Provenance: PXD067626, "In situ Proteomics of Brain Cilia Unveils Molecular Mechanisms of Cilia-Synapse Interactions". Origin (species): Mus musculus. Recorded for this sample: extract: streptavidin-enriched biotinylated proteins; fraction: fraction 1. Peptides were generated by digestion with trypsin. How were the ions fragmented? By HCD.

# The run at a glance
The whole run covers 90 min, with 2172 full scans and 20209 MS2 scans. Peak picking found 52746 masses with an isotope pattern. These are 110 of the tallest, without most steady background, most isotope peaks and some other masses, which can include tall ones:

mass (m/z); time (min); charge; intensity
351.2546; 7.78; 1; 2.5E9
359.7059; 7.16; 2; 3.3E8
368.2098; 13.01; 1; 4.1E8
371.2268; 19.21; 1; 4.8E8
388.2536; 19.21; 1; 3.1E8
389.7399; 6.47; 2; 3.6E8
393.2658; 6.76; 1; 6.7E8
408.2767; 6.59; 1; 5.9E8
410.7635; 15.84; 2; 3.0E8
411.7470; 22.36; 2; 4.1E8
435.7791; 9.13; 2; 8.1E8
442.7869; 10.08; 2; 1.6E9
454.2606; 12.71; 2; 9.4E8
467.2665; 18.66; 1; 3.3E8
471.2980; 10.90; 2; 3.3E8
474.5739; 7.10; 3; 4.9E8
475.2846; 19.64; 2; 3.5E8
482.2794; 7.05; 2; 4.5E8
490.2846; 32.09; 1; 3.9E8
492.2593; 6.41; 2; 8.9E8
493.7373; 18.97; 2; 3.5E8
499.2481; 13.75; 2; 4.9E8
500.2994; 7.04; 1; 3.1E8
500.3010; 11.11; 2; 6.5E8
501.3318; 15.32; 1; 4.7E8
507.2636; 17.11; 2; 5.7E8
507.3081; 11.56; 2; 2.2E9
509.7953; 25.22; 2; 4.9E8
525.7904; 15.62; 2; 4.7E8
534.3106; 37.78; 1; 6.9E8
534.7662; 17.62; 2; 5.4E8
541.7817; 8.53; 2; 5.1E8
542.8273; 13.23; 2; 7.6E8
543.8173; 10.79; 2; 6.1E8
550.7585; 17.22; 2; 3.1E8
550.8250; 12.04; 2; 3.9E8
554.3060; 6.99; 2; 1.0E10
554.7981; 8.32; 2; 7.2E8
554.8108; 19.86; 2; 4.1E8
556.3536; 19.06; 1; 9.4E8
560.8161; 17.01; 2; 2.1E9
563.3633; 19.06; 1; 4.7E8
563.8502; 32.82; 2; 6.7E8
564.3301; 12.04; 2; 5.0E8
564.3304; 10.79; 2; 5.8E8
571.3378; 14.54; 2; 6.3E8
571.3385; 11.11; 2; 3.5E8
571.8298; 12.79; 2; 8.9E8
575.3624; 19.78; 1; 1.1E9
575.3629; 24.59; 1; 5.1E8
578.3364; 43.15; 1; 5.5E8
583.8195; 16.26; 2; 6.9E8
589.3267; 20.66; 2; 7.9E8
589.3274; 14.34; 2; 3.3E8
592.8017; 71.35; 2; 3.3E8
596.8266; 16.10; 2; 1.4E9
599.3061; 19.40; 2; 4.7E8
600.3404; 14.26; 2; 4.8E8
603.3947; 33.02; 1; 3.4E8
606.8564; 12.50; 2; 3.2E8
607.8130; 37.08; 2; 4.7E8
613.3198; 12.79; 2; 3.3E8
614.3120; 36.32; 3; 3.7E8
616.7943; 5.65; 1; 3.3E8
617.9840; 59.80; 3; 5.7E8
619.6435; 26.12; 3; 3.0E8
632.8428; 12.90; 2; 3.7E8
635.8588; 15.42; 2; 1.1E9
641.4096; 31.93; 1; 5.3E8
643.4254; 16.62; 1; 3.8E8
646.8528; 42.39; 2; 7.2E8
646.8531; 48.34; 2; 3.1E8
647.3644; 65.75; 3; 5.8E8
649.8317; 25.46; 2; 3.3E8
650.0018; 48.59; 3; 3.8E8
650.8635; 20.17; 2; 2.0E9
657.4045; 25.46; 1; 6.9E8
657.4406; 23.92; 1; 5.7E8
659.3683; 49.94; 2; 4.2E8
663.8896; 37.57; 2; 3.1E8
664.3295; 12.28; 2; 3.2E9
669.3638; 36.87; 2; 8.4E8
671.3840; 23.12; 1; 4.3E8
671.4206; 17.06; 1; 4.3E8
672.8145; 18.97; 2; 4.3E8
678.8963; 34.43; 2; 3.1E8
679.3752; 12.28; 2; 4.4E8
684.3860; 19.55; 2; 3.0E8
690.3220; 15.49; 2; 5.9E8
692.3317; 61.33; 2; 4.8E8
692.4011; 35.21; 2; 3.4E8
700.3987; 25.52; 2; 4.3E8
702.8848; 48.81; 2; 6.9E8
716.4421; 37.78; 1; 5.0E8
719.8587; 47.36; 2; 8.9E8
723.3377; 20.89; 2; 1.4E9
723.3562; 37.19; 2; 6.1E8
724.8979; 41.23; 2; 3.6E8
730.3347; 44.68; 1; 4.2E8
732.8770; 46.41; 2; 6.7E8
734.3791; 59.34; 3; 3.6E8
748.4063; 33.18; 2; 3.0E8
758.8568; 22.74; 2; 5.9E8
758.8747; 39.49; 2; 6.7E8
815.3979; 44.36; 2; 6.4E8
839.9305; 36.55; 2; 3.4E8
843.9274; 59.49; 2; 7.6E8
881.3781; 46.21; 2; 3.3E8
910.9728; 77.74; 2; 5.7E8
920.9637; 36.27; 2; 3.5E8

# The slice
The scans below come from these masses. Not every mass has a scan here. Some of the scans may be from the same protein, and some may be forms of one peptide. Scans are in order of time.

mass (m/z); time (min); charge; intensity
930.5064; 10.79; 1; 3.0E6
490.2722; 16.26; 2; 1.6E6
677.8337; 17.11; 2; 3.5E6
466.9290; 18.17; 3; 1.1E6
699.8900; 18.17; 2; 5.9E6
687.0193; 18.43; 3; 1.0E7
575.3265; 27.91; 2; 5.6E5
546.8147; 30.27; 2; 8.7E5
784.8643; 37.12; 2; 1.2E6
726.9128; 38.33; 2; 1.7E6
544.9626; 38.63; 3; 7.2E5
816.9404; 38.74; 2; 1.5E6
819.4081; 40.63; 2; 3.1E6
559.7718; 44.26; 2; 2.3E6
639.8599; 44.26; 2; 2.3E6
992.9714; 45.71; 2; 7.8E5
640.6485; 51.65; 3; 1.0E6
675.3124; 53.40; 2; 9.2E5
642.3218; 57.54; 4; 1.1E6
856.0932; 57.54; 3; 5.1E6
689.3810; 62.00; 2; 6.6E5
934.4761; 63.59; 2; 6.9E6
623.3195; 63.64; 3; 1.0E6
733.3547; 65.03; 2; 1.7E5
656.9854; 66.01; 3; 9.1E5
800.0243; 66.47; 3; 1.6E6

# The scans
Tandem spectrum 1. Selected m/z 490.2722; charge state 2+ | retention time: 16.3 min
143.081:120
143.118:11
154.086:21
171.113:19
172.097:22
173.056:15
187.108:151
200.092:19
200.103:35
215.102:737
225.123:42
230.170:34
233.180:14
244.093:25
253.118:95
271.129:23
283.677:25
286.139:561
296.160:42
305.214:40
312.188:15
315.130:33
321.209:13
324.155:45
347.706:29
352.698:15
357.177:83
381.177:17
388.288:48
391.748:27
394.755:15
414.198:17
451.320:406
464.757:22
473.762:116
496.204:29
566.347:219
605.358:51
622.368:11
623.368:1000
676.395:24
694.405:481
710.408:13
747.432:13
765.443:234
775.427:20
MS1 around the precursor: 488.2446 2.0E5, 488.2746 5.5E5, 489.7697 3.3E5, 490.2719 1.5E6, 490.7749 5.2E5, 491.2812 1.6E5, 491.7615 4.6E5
Peak identities: internal GD at 173.056, internal AGD at 244.093, b3 at 286.139, intact tag at 305.214, y4²⁺ at 347.706, b4 at 357.177, b5 at 414.198, y1 at 451.320, y2 at 566.347, y3-H2O at 605.358, y3 at 623.368, y4-H2O at 676.395, y4 at 694.405
Proposed peptides: {"SPTAGDK[TMTpro]": "probable, 90%"}
From: Sodium/potassium/calcium exchanger 2 (Slc24a2, Q8BUN9)

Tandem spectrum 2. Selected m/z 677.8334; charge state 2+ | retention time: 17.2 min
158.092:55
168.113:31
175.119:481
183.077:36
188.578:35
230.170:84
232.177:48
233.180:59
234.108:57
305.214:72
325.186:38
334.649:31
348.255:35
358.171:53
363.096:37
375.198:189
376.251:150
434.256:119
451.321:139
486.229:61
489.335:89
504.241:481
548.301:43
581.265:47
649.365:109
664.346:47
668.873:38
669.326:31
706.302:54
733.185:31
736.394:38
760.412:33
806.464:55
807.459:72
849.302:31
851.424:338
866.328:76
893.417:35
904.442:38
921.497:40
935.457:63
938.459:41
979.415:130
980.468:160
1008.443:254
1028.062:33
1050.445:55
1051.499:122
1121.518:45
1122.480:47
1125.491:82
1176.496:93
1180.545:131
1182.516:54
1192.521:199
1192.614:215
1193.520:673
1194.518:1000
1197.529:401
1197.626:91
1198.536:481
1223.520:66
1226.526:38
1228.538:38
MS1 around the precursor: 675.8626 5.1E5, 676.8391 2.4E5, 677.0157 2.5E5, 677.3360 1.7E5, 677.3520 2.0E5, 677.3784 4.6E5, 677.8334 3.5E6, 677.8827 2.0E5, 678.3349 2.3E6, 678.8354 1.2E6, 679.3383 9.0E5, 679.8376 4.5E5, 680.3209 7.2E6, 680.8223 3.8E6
Peak identities: y1-NH3 at 158.092, y1 at 175.119, intact tag at 305.214, a1 at 348.255, y3-NH3 at 358.171, internal C[Carbamidomethyl]SD at 363.096, y3 at 375.198, b1 at 376.251, y4-H2O at 486.229, b2 at 489.335, y4 at 504.241, b3 at 649.365, p-NH3²⁺ at 669.326, y6 at 706.302, b4 at 736.394, y7-NH3 at 849.302, b5 at 851.424, y7 at 866.328, y8 at 979.415, b6 at 980.468, b7 at 1051.499, b8 at 1180.545
Proposed peptides: {"[TMTpro]-ALC[Carbamidomethyl]SDEAER": "confident, 99%"}
From: Trafficking protein particle complex 8 (Trappc8, A0A286YCX6)

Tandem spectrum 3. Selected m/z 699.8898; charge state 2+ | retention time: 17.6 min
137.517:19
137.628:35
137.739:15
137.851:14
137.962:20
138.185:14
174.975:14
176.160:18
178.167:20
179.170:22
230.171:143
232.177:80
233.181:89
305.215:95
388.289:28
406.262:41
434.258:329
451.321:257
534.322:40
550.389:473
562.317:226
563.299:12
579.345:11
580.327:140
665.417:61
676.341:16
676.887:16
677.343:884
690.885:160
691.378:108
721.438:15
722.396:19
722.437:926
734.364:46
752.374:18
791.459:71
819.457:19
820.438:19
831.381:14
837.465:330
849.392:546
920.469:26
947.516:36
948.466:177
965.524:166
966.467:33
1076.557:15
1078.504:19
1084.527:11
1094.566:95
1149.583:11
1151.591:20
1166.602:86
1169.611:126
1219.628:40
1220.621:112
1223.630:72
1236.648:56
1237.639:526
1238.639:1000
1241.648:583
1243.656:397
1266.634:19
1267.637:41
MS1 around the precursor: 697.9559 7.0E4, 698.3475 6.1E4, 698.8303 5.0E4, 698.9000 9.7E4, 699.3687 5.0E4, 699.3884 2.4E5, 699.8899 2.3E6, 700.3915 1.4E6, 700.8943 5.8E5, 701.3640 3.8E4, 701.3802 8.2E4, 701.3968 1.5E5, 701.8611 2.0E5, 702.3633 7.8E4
Peak identities: intact tag at 305.215, a1 at 406.262, b1 at 434.258, y1 at 451.321, a2 at 534.322, y2 at 550.389, b2 at 562.317, y3 at 665.417, b3 at 677.343, p-H2O²⁺ at 690.885, p-NH3²⁺ at 691.378, y4 at 722.437, b4 at 734.364, y5-H2O at 819.457, y5-NH3 at 820.438, b5-H2O at 831.381, y5 at 837.465, b5 at 849.392, a6 at 920.469, y6-H2O at 947.516, b6 at 948.466, y6 at 965.524
Proposed peptides: {"[TMTpro]-EQN[Deamidated]GDVK[TMTpro]": "confident, 99%"}
From: 26S proteasome non-ATPase regulatory subunit 12 (Psmd12, Q9D8W5)

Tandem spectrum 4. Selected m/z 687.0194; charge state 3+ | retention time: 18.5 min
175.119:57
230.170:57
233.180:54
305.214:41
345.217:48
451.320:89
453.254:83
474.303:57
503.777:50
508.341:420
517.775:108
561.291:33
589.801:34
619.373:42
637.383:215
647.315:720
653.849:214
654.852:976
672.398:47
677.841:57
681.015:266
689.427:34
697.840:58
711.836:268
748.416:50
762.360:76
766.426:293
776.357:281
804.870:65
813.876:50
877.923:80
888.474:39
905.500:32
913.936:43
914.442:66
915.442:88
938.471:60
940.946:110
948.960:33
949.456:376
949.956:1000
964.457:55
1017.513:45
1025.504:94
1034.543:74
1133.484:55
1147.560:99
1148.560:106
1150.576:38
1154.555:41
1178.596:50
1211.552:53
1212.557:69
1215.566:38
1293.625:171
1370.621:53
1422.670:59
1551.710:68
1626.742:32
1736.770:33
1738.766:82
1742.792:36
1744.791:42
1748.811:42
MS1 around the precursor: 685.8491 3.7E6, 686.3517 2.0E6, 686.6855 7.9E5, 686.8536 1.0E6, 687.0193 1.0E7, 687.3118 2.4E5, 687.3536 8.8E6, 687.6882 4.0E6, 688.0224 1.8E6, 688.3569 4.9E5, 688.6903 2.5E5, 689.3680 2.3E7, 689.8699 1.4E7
Peak identities: intact tag at 305.214, b3²⁺ at 345.217, y1 at 451.320, b5²⁺ at 453.254, y2 at 508.341, b6²⁺ at 517.775, b7²⁺ at 561.291, b8²⁺ at 589.801, y3-H2O at 619.373, y3 at 637.383, b9²⁺ at 647.315, b3-NH3 at 672.398, p-H2O³⁺ at 681.015, b3 at 689.427, b10²⁺ at 711.836, y4-H2O at 748.416, y4 at 766.426, b11²⁺ at 776.357, b12²⁺ at 804.870, b5-NH3 at 888.474, b5 at 905.500, y6 at 938.471, b6-NH3 at 1017.513, y7 at 1025.504, b6 at 1034.543, y8 at 1154.555, b8 at 1178.596, b9 at 1293.625, y10 at 1370.621, b10 at 1422.670, b11 at 1551.710
Proposed peptides: {"[TMTpro]-RVESEESGDEEGK[TMTpro]": "confident, 99%"}
From: Protein phosphatase 1 regulatory subunit 7 (Ppp1r7, Q3UM45)

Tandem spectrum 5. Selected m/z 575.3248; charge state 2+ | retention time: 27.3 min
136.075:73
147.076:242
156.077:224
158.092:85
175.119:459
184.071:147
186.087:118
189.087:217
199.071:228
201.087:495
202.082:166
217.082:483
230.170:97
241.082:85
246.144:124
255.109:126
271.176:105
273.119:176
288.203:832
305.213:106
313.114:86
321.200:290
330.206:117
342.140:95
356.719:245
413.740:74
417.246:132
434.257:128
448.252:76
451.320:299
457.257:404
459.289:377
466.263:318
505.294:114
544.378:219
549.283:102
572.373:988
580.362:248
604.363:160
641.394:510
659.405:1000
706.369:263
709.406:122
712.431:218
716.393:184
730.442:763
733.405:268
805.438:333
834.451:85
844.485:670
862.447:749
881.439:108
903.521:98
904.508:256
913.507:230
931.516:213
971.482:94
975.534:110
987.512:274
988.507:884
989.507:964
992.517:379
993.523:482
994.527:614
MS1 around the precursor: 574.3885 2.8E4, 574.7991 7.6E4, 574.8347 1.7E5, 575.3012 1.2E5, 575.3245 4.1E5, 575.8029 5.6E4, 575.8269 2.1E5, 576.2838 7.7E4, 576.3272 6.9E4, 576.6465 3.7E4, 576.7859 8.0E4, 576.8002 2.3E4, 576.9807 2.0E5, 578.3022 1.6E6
Peak identities: y1-NH3 at 158.092, y1 at 175.119, y2-NH3 at 271.176, y2 at 288.203, intact tag at 305.213, y3 at 417.246, b1 at 434.257, b2 at 505.294, b3 at 604.363, y6 at 716.393, b4 at 733.405, a5 at 834.451, b5 at 862.447, b6 at 975.534
Proposed peptides: {"[TMTpro]-EAVEEIR": "likely, 80%"}
From: Probable phospholipid-transporting ATPase IIA (Atp9a, O70228), if the peptide is right

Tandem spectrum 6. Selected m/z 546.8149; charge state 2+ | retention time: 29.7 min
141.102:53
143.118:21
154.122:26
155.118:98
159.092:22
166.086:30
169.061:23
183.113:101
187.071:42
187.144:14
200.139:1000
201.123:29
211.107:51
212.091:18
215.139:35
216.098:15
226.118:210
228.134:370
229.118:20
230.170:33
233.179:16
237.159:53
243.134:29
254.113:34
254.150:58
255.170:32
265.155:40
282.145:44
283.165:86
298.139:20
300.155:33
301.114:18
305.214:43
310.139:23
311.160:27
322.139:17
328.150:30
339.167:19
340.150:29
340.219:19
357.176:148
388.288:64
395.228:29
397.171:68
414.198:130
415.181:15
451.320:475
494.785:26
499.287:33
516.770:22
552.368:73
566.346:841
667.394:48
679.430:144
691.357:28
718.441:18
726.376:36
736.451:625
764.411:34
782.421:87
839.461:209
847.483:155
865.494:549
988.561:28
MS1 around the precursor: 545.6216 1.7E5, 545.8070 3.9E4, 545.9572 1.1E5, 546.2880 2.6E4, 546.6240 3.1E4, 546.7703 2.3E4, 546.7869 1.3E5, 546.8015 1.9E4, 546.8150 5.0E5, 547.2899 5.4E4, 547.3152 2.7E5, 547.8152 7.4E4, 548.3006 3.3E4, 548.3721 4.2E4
Peak identities: internal EG-H2O at 169.061, internal EG at 187.071, a2 at 200.139, internal ID-CO at 201.123, b2-NH3 at 211.107, internal IE-CO at 215.139, b2 at 228.134, internal ID at 229.118, internal IE at 243.134, internal IEG-H2O at 282.145, internal IEG at 300.155, intact tag at 305.214, b3-H2O at 339.167, b3-NH3 at 340.150, b3 at 357.176, b4-NH3 at 397.171, b4 at 414.198, internal EGID at 415.181, y1 at 451.320, y2 at 566.346, y3 at 679.430, y4-H2O at 718.441, y4 at 736.451, y5-H2O at 847.483, y5 at 865.494
Proposed peptides: {"NIEGIDK[TMTpro]": "confident, 98%"}
From: Protein phosphatase 1 regulatory subunit 7 (Ppp1r7, Q3UM45)

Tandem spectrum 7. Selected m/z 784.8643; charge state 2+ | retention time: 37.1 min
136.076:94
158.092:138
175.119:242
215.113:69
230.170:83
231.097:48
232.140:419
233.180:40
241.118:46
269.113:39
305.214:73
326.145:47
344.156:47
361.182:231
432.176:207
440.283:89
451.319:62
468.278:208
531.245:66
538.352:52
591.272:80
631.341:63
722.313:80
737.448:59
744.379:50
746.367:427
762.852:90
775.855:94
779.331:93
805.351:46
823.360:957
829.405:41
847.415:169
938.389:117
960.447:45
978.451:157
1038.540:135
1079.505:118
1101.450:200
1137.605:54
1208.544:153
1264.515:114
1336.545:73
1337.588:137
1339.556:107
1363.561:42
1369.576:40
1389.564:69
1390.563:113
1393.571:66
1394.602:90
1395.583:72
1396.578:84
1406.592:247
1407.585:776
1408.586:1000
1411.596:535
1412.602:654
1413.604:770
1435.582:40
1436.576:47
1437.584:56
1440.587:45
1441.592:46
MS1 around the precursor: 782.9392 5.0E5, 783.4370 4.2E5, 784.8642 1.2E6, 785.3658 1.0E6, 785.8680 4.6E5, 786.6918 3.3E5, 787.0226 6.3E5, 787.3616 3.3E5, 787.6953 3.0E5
Peak identities: Imm-Y at 136.076, y1-NH3 at 158.092, y1 at 175.119, y2-NH3 at 215.113, internal TE at 231.097, y2 at 232.140, intact tag at 305.214, y3-NH3 at 344.156, y3 at 361.182, a1 at 440.283, b1 at 468.278, y5 at 591.272, b2 at 631.341, y6 at 722.313, b3 at 746.367, p-H2O²⁺ at 775.855, y7-H2O at 805.351, y7 at 823.360, b4-H2O at 829.405, b4 at 847.415, y8 at 938.389, b5-H2O at 960.447, b5 at 978.451, b6 at 1079.505, y9 at 1101.450, b7 at 1208.544, b8 at 1337.588, b9 at 1394.602
Proposed peptides: {"[TMTpro]-YYDTMTEEGR": "confident, 99%"}
From: Sodium/potassium/calcium exchanger 2 (Slc24a2, Q8BUN9)

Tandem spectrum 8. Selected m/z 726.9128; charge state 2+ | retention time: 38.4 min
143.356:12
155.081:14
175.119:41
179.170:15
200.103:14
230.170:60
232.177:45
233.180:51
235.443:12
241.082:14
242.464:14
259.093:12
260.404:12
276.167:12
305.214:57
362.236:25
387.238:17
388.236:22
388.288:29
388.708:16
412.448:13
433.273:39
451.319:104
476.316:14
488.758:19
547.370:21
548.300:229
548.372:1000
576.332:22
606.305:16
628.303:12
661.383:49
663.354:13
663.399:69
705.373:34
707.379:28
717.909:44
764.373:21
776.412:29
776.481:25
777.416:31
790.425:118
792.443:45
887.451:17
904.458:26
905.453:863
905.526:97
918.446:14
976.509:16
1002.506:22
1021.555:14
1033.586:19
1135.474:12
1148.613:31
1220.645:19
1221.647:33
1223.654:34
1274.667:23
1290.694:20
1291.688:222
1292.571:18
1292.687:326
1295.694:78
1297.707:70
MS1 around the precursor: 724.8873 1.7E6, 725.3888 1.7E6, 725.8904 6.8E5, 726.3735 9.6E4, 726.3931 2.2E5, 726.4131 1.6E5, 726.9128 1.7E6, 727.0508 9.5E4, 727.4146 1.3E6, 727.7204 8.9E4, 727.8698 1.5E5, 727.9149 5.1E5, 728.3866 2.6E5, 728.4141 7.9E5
Peak identities: intact tag at 305.214, b1 at 362.236, b2 at 433.273, y1 at 451.319, b3 at 548.300, y2 at 548.372, b4 at 661.383, y3 at 663.399, p-H2O²⁺ at 717.909, b5 at 790.425, y4 at 792.443, b6-H2O at 887.451, b6 at 905.453, y5 at 905.526, b7 at 1002.506
Proposed peptides: {"[TMTpro]-GADLEDPK[TMTpro]": "confident, 99%"}
From: Kinase non-catalytic C-lobe domain-containing protein 1 (Kndc1, Q0KK55)

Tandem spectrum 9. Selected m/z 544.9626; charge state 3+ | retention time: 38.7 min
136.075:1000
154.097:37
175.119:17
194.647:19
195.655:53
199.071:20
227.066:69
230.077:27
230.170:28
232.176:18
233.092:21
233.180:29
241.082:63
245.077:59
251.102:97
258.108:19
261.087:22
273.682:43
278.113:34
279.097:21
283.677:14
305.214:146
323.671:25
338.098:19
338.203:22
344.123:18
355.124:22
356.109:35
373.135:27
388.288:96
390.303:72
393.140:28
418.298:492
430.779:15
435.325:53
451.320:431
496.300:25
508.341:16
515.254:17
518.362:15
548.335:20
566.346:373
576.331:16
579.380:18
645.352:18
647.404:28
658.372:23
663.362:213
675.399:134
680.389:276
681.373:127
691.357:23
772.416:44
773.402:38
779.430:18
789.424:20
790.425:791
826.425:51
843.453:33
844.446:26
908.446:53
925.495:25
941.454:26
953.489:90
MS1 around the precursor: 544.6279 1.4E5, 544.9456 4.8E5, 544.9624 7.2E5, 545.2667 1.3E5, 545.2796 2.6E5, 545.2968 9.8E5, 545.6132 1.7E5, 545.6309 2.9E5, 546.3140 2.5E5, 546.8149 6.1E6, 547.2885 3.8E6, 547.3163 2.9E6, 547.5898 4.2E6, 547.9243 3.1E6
Peak identities: Imm-Y at 136.075, internal ED-H2O at 227.066, internal ND at 230.077, internal ED at 245.077, internal DY-CO at 251.102, internal QE at 258.108, internal YN at 278.113, internal DY at 279.097, y2²⁺ at 283.677, intact tag at 305.214, internal QED-H2O at 355.124, internal QED at 373.135, a1 at 390.303, internal DYN at 393.140, b1 at 418.298, y1 at 451.320, a2 at 518.362, y2-H2O at 548.335, y2 at 566.346, a3 at 647.404, b3-NH3 at 658.372, y3-NH3 at 663.362, b3 at 675.399, y3 at 680.389, b4-H2O at 772.416, b4-NH3 at 773.402, b4 at 790.425, y4-NH3 at 826.425, y4 at 843.453, a5 at 925.495, y5-NH3 at 941.454, b5 at 953.489
Proposed peptides: {"[TMTpro]-IQEDYNDK[TMTpro]": "confident, 99%"}
From: Gamma-tubulin complex component 2 (Tubgcp2, Q921G8)

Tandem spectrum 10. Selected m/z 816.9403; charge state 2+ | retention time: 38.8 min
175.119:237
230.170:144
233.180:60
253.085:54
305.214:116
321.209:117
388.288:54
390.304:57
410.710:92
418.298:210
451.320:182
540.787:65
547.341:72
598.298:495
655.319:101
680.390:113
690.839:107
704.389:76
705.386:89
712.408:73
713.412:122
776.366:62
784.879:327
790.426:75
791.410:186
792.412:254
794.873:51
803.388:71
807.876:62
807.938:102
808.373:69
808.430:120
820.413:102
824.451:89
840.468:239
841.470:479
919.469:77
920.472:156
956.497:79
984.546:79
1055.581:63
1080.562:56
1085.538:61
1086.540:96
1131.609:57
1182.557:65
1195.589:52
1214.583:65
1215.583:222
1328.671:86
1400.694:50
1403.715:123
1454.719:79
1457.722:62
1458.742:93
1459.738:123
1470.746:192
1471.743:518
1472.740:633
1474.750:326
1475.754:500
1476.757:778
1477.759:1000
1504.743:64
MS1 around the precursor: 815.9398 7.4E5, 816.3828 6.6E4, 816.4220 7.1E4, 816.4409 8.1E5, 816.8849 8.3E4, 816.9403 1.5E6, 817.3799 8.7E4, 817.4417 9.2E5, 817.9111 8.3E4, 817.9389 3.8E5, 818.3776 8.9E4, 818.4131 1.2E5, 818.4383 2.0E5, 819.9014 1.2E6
Same neutral mass as scan 9, at another charge and at about the same time. Recurring here: scan 9's b1, b4, y1 and y3.
Peak identities: intact tag at 305.214, a1 at 390.304, b1 at 418.298, y1 at 451.320, y3 at 680.390, b4 at 790.426, p-H2O²⁺ at 807.938, p-NH3²⁺ at 808.430, b7 at 1182.557, y7 at 1215.583
Proposed peptides: {"[TMTpro]-IQEDYNDK[TMTpro]": "possible, 55%", "[TMTpro]-IEQDYNDK[TMTpro]": "unlikely, 10%"}
The peaks leave doubt about the order of one residue pair.
From: Gamma-tubulin complex component 2 (Tubgcp2, Q921G8), if the peptide is right

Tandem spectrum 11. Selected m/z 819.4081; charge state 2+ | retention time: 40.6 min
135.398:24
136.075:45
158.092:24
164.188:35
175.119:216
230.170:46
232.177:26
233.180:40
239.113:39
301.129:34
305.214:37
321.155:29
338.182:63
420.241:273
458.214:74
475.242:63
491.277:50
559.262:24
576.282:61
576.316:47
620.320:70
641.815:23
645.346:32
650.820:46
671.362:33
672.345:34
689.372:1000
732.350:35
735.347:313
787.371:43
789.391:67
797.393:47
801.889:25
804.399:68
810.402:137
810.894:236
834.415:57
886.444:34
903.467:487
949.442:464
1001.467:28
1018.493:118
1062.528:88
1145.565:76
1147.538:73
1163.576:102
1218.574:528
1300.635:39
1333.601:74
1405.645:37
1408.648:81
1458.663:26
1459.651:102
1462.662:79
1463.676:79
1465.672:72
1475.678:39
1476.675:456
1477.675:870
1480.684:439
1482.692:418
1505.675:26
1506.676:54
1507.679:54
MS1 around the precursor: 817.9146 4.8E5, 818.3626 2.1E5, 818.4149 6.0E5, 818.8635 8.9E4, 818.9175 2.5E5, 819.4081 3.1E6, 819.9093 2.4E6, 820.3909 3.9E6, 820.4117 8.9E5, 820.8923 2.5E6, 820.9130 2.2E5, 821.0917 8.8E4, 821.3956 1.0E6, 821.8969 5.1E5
Peak identities: Imm-Y at 136.075, y1-NH3 at 158.092, y1 at 175.119, internal TH at 239.113, internal HY at 301.129, intact tag at 305.214, y2-NH3 at 321.155, y2 at 338.182, b1 at 420.241, y3-NH3 at 458.214, y3 at 475.242, b2 at 491.277, y4-NH3 at 559.262, y4 at 576.282, b3 at 620.320, b9-H2O²⁺ at 641.815, b9²⁺ at 650.820, y5-H2O at 671.362, y5-NH3 at 672.345, y5 at 689.372, b10²⁺ at 732.350, b4 at 735.347, y6-NH3 at 787.371, y6 at 804.399, p-H2O²⁺ at 810.402, p-NH3²⁺ at 810.894, b5 at 834.415, y7-NH3 at 886.444, y7 at 903.467, b6 at 949.442, y8-NH3 at 1001.467, y8 at 1018.493, b7 at 1062.528, b8-H2O at 1145.565, y9 at 1147.538, b8 at 1163.576, y10 at 1218.574, b9 at 1300.635
Proposed peptides: {"[TMTpro]-DAEDVDLTHYR": "confident, 99%"}
From: Protein phosphatase 1 regulatory subunit 7 (Ppp1r7, Q3UM45)

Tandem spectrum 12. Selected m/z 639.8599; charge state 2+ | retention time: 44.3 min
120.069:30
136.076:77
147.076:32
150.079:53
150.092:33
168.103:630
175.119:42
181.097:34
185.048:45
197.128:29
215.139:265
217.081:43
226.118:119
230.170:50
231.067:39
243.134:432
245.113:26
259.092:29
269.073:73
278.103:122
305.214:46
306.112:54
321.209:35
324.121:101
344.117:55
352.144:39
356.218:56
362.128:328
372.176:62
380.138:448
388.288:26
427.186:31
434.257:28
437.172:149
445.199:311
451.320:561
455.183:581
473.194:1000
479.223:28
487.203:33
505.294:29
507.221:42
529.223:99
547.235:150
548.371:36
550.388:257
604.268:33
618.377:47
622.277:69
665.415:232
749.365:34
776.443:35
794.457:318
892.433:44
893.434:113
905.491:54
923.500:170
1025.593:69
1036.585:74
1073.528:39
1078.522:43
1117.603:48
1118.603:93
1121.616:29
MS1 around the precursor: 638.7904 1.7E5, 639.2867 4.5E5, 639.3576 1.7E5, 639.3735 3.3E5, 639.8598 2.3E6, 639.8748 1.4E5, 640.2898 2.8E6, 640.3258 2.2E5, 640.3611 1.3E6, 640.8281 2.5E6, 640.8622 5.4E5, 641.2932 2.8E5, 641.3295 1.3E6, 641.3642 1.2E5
Peak identities: a2 at 215.139, b2 at 243.134, intact tag at 305.214, b3 at 356.218, internal ELE at 372.176, y1 at 451.320, internal LEED at 487.203, y2 at 550.388, y3 at 665.415, y4-H2O at 776.443, y4 at 794.457, y5-H2O at 905.491, y5 at 923.500, y6 at 1036.585
Proposed peptides: {"LELEEDVK[TMTpro]": "confident, 99%"}
From: Integral membrane protein 2C (Itm2c, Q91VK4)

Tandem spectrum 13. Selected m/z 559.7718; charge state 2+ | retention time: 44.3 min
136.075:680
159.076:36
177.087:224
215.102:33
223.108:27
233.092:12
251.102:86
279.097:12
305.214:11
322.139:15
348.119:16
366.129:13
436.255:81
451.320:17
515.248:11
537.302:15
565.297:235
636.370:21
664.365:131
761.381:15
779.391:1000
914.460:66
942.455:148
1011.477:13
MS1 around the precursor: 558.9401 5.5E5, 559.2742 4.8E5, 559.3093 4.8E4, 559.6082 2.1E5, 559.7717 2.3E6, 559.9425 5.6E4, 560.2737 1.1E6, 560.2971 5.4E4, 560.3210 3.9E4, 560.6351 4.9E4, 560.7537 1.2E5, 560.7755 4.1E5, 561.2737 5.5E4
Peak identities: Imm-Y at 136.075, y2-H2O at 159.076, y2 at 177.087, internal VD at 215.102, internal YS-CO at 223.108, internal YS-H2O at 233.092, internal YS at 251.102, internal DY at 279.097, intact tag at 305.214, y3-H2O at 322.139, internal DYS-H2O at 348.119, internal DYS at 366.129, b1 at 436.255, a2 at 537.302, b2 at 565.297, a3 at 636.370, b3 at 664.365, b4-H2O at 761.381, b4 at 779.391, a5 at 914.460, b5 at 942.455, b6-H2O at 1011.477
Proposed peptides: {"[TMTpro]-MEVDYSA": "confident, 98%"}
From: 26S proteasome non-ATPase regulatory subunit 12 (Psmd12, Q9D8W5)

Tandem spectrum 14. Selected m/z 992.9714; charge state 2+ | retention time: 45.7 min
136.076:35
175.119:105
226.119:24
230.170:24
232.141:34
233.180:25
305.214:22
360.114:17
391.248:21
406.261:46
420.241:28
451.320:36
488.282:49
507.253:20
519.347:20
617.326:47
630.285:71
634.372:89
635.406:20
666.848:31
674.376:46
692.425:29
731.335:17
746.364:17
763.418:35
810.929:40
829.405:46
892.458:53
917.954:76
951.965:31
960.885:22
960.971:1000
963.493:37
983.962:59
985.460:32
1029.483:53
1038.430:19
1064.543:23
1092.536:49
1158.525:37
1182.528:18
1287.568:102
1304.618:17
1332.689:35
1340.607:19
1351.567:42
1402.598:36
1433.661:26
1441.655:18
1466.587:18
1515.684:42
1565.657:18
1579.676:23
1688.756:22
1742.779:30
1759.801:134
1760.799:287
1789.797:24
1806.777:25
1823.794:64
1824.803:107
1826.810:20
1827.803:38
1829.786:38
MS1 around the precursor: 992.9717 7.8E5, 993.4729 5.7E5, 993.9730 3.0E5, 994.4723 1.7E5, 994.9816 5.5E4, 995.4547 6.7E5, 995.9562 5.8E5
Peak identities: y1 at 175.119, intact tag at 305.214, b1 at 406.261, y4 at 488.282, b2 at 519.347, y5 at 617.326, b3 at 634.372, y6 at 746.364, b4 at 763.418, y7-CH4SO at 829.405, b5 at 892.458, p-CH4SO²⁺ at 960.971, b6 at 963.493, p-H2O²⁺ at 983.962, y9-CH4SO at 1029.483, a7 at 1064.543, b7 at 1092.536, y10-CH4SO at 1158.525, y11-CH4SO at 1287.568, b9-CH4SO at 1304.618, y11 at 1351.567, y12-CH4SO at 1402.598, b10-CH4SO at 1433.661, y12 at 1466.587, y13-CH4SO at 1515.684, y13 at 1579.676
Proposed peptides: {"[TMTpro]-TIDEEAEM[Oxidation]EELAER": "confident, 99%"}
From: HECT-type E3 ubiquitin transferase (Herc1, E9PZP8)

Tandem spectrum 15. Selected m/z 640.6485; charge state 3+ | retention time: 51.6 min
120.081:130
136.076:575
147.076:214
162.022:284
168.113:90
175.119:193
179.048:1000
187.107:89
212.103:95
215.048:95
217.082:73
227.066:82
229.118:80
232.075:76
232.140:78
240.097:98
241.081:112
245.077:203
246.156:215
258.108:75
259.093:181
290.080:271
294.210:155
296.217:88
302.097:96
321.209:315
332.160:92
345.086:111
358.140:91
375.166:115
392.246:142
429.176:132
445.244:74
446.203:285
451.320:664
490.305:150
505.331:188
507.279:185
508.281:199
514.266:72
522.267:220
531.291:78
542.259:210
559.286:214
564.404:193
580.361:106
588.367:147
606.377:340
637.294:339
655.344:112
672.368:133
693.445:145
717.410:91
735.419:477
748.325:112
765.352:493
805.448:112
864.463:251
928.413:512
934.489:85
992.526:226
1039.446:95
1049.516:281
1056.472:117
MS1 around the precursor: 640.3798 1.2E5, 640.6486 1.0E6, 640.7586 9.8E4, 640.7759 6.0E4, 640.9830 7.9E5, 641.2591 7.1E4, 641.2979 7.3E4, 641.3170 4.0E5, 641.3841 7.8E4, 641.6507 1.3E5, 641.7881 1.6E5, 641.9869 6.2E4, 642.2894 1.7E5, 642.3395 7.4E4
Peak identities: Imm-F at 120.081, Imm-Y at 136.076, y1 at 175.119, y2 at 246.156, b1 at 392.246, b2 at 505.331, y4 at 522.267, b3-H2O at 588.367, b3 at 606.377, y5 at 637.294, b4-H2O at 717.410, b4 at 735.419, y6-NH3 at 748.325, y6 at 765.352, b5 at 864.463, y7 at 928.413, b6 at 992.526, y8-NH3 at 1039.446, y8 at 1056.472
Proposed peptides: {"[TMTpro]-SLTEEQYQDFEAR": "confident, 99%"}
From: Probable phospholipid-transporting ATPase IIA (Atp9a, O70228)

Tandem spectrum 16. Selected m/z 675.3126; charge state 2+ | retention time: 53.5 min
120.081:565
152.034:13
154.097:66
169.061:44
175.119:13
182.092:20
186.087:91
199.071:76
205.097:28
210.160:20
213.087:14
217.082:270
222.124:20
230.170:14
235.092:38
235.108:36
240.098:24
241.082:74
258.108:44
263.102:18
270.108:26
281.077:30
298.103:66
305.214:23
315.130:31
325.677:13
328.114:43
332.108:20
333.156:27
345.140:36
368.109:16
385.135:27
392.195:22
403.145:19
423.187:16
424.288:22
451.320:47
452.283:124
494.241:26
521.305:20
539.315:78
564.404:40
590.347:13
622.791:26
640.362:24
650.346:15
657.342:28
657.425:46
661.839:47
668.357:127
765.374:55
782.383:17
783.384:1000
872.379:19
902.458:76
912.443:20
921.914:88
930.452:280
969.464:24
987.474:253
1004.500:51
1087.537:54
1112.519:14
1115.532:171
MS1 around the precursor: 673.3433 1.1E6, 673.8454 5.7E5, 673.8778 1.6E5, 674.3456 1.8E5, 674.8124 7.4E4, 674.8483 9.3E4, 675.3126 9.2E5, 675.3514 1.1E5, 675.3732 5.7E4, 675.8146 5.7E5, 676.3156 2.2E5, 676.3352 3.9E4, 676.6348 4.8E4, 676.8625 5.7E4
Peak identities: Imm-F at 120.081, internal GQ at 186.087, internal FG at 205.097, y2-H2O at 217.082, y2 at 235.092, internal DF-CO at 235.108, internal QE-H2O at 240.098, internal QE at 258.108, internal DF at 263.102, intact tag at 305.214, internal GQE at 315.130, internal SED at 332.108, internal FGQ at 333.156, y3-H2O at 345.140, y4-NH3 at 403.145, a1 at 424.288, b1 at 452.283, b2-H2O at 521.305, b2 at 539.315, a3 at 640.362, b3-H2O at 650.346, b3 at 668.357, b4-H2O at 765.374, b4 at 783.384, a5 at 902.458, b5-H2O at 912.443, b5 at 930.452, b6-H2O at 969.464, b6 at 987.474, a7 at 1087.537, b7 at 1115.532
Proposed peptides: {"[TMTpro]-FSEDFGQES": "confident, 99%"}
From: Vacuolar protein sorting-associated protein 4A (Vps4a, Q8VEJ9)

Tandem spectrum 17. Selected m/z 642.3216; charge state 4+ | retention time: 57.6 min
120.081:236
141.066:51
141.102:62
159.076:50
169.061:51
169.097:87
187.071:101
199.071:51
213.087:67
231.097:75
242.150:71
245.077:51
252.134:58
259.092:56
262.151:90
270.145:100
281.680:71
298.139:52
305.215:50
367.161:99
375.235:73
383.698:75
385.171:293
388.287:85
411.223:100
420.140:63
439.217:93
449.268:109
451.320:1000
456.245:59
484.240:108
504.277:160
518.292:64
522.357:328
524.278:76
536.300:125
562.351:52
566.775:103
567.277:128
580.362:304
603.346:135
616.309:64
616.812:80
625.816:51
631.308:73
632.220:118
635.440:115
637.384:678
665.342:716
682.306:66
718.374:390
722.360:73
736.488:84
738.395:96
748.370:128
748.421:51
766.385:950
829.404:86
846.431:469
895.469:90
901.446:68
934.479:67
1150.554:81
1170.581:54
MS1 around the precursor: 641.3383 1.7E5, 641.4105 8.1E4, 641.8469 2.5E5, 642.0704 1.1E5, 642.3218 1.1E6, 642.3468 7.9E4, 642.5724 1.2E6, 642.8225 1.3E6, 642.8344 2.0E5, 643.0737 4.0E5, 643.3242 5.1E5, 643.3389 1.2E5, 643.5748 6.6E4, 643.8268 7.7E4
Peak identities: Imm-F at 120.081, internal PA-CO at 141.102, internal EG-CO at 159.076, internal EG-H2O at 169.061, internal PA at 169.097, internal EG at 187.071, internal ET-H2O at 213.087, internal ET at 231.097, internal TPA-H2O at 252.134, internal EE at 259.092, internal TPA at 270.145, y2-H2O²⁺ at 281.680, intact tag at 305.215, internal PATD at 385.171, b2 at 449.268, y1 at 451.320, internal PATDV at 484.240, b3-H2O at 518.292, b3 at 536.300, y2-H2O at 562.351, y2 at 580.362, internal PATDVF at 631.308, y3 at 637.384, b4 at 665.342, a5 at 738.395, y4-H2O at 748.421, b5 at 766.385, y5 at 895.469, b7 at 934.479, b9 at 1150.554, y8 at 1170.581
Proposed peptides: {"[TMTpro]-GSSETPATDVFSSTEEGEK[TMTpro]": "confident, 99%"}
From: 26S proteasome non-ATPase regulatory subunit 12 (Psmd12, Q9D8W5)

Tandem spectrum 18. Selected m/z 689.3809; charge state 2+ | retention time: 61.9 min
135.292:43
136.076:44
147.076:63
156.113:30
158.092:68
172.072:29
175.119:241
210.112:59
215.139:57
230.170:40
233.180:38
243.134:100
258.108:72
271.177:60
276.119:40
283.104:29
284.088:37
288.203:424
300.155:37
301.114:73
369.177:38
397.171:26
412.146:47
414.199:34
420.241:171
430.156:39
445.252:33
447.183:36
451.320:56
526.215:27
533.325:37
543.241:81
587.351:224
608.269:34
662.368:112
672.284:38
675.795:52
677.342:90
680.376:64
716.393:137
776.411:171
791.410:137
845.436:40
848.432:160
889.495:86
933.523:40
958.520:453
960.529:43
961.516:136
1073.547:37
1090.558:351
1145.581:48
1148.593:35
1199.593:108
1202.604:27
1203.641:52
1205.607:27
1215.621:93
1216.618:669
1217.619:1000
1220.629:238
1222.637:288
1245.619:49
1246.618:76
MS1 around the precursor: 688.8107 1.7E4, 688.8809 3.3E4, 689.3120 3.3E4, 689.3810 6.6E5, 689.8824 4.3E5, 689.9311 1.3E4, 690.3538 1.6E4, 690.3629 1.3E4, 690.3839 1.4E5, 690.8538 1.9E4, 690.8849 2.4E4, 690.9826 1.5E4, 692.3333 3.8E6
Peak identities: y1-NH3 at 158.092, y1 at 175.119, y2-NH3 at 271.177, y2 at 288.203, internal EGL at 300.155, b1 at 420.241, b2 at 533.325, y5 at 587.351, b3 at 662.368, p-H2O²⁺ at 680.376, y6 at 716.393, b4 at 791.410, y7 at 845.436, b5 at 848.432, a6 at 933.523, y8 at 958.520, b6 at 961.516, b7 at 1090.558, b8 at 1203.641
Proposed peptides: {"[TMTpro]-DLEEGLELR": "confident, 99%"}
From: Peroxisomal ATPase PEX6 (Pex6, Q99LC9)

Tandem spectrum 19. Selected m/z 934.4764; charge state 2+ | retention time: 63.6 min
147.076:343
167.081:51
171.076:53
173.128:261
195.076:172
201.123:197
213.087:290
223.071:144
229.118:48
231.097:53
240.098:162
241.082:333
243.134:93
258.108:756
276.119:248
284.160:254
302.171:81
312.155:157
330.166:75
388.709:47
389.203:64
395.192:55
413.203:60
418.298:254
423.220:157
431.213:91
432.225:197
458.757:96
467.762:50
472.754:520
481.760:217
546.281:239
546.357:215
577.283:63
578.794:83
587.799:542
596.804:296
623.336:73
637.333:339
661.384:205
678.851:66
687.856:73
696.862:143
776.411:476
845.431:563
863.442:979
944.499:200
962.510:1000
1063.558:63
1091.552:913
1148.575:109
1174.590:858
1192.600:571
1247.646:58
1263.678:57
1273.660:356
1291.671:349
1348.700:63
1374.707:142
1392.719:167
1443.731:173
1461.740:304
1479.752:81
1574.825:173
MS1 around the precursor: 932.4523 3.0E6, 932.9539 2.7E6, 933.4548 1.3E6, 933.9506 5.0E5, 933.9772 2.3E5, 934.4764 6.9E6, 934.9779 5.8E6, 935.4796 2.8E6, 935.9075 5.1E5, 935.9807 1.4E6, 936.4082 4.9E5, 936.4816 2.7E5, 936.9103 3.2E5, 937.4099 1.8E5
Peak identities: y1 at 147.076, internal TV-CO at 173.128, internal TV at 201.123, internal ET-H2O at 213.087, internal VE at 229.118, internal ET at 231.097, internal IE at 243.134, y2-H2O at 258.108, y2 at 276.119, internal TVT-H2O at 284.160, internal TVT at 302.171, internal VET-H2O at 312.155, internal VET at 330.166, y3 at 389.203, b1 at 418.298, internal ETVT at 431.213, b2 at 546.357, y5 at 577.283, b3 at 661.384, b4 at 776.411, b5-H2O at 845.431, b5 at 863.442, b6-H2O at 944.499, b6 at 962.510, a7 at 1063.558, b7 at 1091.552, b8-H2O at 1174.590, b8 at 1192.600, a9 at 1263.678, b9-H2O at 1273.660, b9 at 1291.671, b10-H2O at 1374.707, b10 at 1392.719, b11-H2O at 1461.740, b11 at 1479.752, b12-H2O at 1574.825
Proposed peptides: {"[TMTpro]-LQDDSVETVTSIEQ": "confident, 99%"}
From: Protein farnesyltransferase subunit beta (Fntb, Q8K2I1)

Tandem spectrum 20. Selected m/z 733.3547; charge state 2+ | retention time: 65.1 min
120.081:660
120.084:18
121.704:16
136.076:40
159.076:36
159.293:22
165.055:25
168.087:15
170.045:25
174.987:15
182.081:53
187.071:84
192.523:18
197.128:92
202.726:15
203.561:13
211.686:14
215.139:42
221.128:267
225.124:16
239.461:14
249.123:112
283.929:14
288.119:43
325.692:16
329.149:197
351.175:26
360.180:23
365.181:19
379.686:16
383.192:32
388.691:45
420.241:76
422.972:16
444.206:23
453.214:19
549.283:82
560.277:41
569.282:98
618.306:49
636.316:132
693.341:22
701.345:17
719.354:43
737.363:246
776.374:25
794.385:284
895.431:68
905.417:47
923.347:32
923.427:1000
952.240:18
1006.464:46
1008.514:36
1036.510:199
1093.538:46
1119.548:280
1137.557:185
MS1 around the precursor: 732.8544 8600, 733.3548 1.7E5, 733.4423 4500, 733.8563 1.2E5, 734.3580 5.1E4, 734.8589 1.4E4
Peak identities: Imm-F at 120.081, Imm-Y at 136.076, internal TG at 159.076, y1 at 182.081, internal GE at 187.071, internal IT-H2O at 197.128, internal IT at 215.139, internal TF-CO at 221.128, internal TF at 249.123, internal TGE at 288.119, y2 at 329.149, b1 at 420.241, b2 at 549.283, b3-H2O at 618.306, b3 at 636.316, b4-H2O at 719.354, b4 at 737.363, b5-H2O at 776.374, b5 at 794.385, a6 at 895.431, b6-H2O at 905.417, b6 at 923.427, a7 at 1008.514, b7 at 1036.510, b8-H2O at 1119.548, b8 at 1137.557
Proposed peptides: {"[TMTpro]-DESTGEITFY": "confident, 99%"}
From: Probable phospholipid-transporting ATPase IIA (Atp9a, O70228)

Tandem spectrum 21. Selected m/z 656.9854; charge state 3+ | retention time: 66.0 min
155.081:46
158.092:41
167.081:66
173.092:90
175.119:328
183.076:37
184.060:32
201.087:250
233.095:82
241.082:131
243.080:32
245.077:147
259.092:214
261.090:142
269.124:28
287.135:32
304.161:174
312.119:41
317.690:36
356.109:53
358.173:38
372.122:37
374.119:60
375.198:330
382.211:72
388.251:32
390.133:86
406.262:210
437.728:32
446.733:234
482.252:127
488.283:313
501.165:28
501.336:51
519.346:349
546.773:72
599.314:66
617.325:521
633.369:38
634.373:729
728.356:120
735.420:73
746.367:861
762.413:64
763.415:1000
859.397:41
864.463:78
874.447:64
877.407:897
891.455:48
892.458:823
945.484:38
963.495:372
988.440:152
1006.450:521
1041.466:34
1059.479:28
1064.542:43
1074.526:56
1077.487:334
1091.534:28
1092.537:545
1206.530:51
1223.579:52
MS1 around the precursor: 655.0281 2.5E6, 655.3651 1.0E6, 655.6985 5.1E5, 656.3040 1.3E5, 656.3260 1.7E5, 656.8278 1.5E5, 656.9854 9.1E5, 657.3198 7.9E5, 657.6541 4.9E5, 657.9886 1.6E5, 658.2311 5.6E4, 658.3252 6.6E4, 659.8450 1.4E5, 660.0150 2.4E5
Relative to scan 14, the neutral mass is about 15.99 Da lighter. Shared peaks include that scan's b4, b5, b6, b7, y1, y4, y5 and y6.
Peak identities: y1-NH3 at 158.092, internal EA-CO at 173.092, y1 at 175.119, internal EA-H2O at 183.076, internal EA at 201.087, internal EM-CO at 233.095, internal EE-H2O at 241.082, internal EM-H2O at 243.080, internal DE at 245.077, internal EE at 259.092, internal EM at 261.090, y2-NH3 at 287.135, y2 at 304.161, internal DEE-H2O at 356.109, y3-NH3 at 358.173, internal EME-H2O at 372.122, internal DEE at 374.119, y3 at 375.198, internal EME at 390.133, b1 at 406.262, y4 at 488.283, b2-H2O at 501.336, b2 at 519.346, y5-H2O at 599.314, y5 at 617.325, b3 at 634.373, y6-H2O at 728.356, a4 at 735.420, y6 at 746.367, b4 at 763.415, y7-H2O at 859.397, a5 at 864.463, b5-H2O at 874.447, y7 at 877.407, b5 at 892.458, b6-H2O at 945.484, b6 at 963.495, y8-H2O at 988.440, y8 at 1006.450, y9-H2O at 1059.479, a7 at 1064.542, b7-H2O at 1074.526, y9 at 1077.487, b7 at 1092.537, y10 at 1206.530, b8 at 1223.579
Proposed peptides: {"[TMTpro]-TIDEEAEMEELAER": "confident, 99%"}
From: HECT-type E3 ubiquitin transferase (Herc1, E9PZP8)

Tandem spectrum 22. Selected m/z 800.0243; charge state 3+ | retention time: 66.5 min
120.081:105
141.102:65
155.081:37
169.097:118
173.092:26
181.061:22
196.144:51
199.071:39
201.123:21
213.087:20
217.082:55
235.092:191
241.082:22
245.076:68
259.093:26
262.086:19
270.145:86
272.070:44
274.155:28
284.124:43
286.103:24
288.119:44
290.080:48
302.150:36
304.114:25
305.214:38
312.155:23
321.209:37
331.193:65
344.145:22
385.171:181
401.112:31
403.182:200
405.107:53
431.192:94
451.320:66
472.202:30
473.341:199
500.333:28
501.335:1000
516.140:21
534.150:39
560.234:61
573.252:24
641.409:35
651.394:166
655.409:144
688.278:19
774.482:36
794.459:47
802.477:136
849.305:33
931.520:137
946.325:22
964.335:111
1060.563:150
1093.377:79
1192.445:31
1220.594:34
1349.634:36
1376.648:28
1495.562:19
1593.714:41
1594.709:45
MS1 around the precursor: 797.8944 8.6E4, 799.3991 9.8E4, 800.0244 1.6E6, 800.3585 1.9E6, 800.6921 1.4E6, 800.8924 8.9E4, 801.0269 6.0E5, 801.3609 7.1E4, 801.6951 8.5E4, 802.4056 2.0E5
Peak identities: Imm-F at 120.081, internal PA-CO at 141.102, internal PG at 155.081, internal PA at 169.097, internal AT at 173.092, internal VT at 201.123, internal DP at 213.087, y2-H2O at 217.082, y2 at 235.092, internal EE-H2O at 241.082, internal ED at 245.076, internal EE at 259.093, internal EC[Carbamidomethyl]-CO at 262.086, internal PAT at 270.145, internal EC[Carbamidomethyl]-H2O at 272.070, internal DPA at 284.124, internal TSD-H2O at 286.103, y3-H2O at 288.119, internal EC[Carbamidomethyl] at 290.080, internal PGF at 302.150, internal TSD at 304.114, intact tag at 305.214, internal DEV at 344.145, y4-H2O at 385.171, y4 at 403.182, internal C[Carbamidomethyl]ED at 405.107, internal PGFE at 431.192, a2 at 473.341, b2 at 501.335, internal EC[Carbamidomethyl]ED at 534.150, internal PGFEE at 560.234, b4 at 655.409, y7-H2O at 688.278, a5 at 774.482, b5 at 802.477, b6 at 931.520, b7 at 1060.563, b8 at 1220.594, b9 at 1349.634, b11 at 1593.714, b11 iso1 at 1594.709
Proposed peptides: {"[TMTpro]-PVPGFEEC[Carbamidomethyl]EDEVTSDPATD": "confident, 99%"}
From: Protein farnesyltransferase subunit beta (Fntb, Q8K2I1)

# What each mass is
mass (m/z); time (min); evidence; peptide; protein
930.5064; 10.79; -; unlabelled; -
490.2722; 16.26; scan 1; SPTAGDK[TMTpro]; Slc24a2
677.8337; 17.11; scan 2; [TMTpro]-ALC[Carbamidomethyl]SDEAER; Trappc8
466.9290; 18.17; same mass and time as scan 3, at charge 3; [TMTpro]-EQN[Deamidated]GDVK[TMTpro]; Psmd12
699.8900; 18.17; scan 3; [TMTpro]-EQN[Deamidated]GDVK[TMTpro]; Psmd12
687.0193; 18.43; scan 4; [TMTpro]-RVESEESGDEEGK[TMTpro]; Ppp1r7
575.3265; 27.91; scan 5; [TMTpro]-EAVEEIR (uncertain); Atp9a, if the peptide is right
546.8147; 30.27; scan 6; NIEGIDK[TMTpro]; Ppp1r7
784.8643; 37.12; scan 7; [TMTpro]-YYDTMTEEGR; Slc24a2
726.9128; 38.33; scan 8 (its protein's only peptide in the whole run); [TMTpro]-GADLEDPK[TMTpro]; Kndc1 (rests on one peptide)
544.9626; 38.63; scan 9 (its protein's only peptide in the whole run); [TMTpro]-IQEDYNDK[TMTpro]; Tubgcp2 (rests on one peptide)
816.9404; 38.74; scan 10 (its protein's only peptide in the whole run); [TMTpro]-IQEDYNDK[TMTpro] (uncertain); Tubgcp2, if the peptide is right (rests on one peptide)
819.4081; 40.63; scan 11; [TMTpro]-DAEDVDLTHYR; Ppp1r7
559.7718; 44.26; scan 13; [TMTpro]-MEVDYSA; Psmd12
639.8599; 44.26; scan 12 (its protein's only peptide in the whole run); LELEEDVK[TMTpro]; Itm2c (rests on one peptide)
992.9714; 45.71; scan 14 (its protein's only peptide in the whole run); [TMTpro]-TIDEEAEM[Oxidation]EELAER; Herc1 (rests on one peptide)
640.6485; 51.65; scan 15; [TMTpro]-SLTEEQYQDFEAR; Atp9a
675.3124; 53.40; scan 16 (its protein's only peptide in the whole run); [TMTpro]-FSEDFGQES; Vps4a (rests on one peptide)
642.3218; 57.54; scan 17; [TMTpro]-GSSETPATDVFSSTEEGEK[TMTpro]; Psmd12
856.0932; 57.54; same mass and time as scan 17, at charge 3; [TMTpro]-GSSETPATDVFSSTEEGEK[TMTpro]; Psmd12
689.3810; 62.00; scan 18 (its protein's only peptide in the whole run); [TMTpro]-DLEEGLELR; Pex6 (rests on one peptide)
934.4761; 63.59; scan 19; [TMTpro]-LQDDSVETVTSIEQ; Fntb
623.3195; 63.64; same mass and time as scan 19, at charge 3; [TMTpro]-LQDDSVETVTSIEQ; Fntb
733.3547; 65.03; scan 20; [TMTpro]-DESTGEITFY; Atp9a
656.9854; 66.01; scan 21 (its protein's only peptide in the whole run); [TMTpro]-TIDEEAEMEELAER; Herc1 (rests on one peptide)
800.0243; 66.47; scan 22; [TMTpro]-PVPGFEEC[Carbamidomethyl]EDEVTSDPATD; Fntb

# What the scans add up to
- Scans 1 and 7: 2 peptides of Sodium/potassium/calcium exchanger 2 (Slc24a2, Q8BUN9). These scans cover residues 312-318 and 370-379 of its 666 residues.
- Scans 3, 13 and 17: 3 peptides of 26S proteasome non-ATPase regulatory subunit 12 (Psmd12, Q9D8W5). These scans cover residues 16-22, 154-160 and 331-349 of its 456 residues.
- Scans 4, 6 and 11: 3 peptides of Protein phosphatase 1 regulatory subunit 7 (Ppp1r7, Q3UM45). These scans cover residues 21-33, 78-88 and 157-163 of its 361 residues.
- Scans 15 and 20: 2 peptides of Probable phospholipid-transporting ATPase IIA (Atp9a, O70228). These scans cover residues 557-566 and 605-617 of its 1047 residues. Scan 5 may belong here too.
- Scans 19 and 22: 2 peptides of Protein farnesyltransferase subunit beta (Fntb, Q8K2I1). These scans cover residues 35-48 and 419-437 of its 437 residues.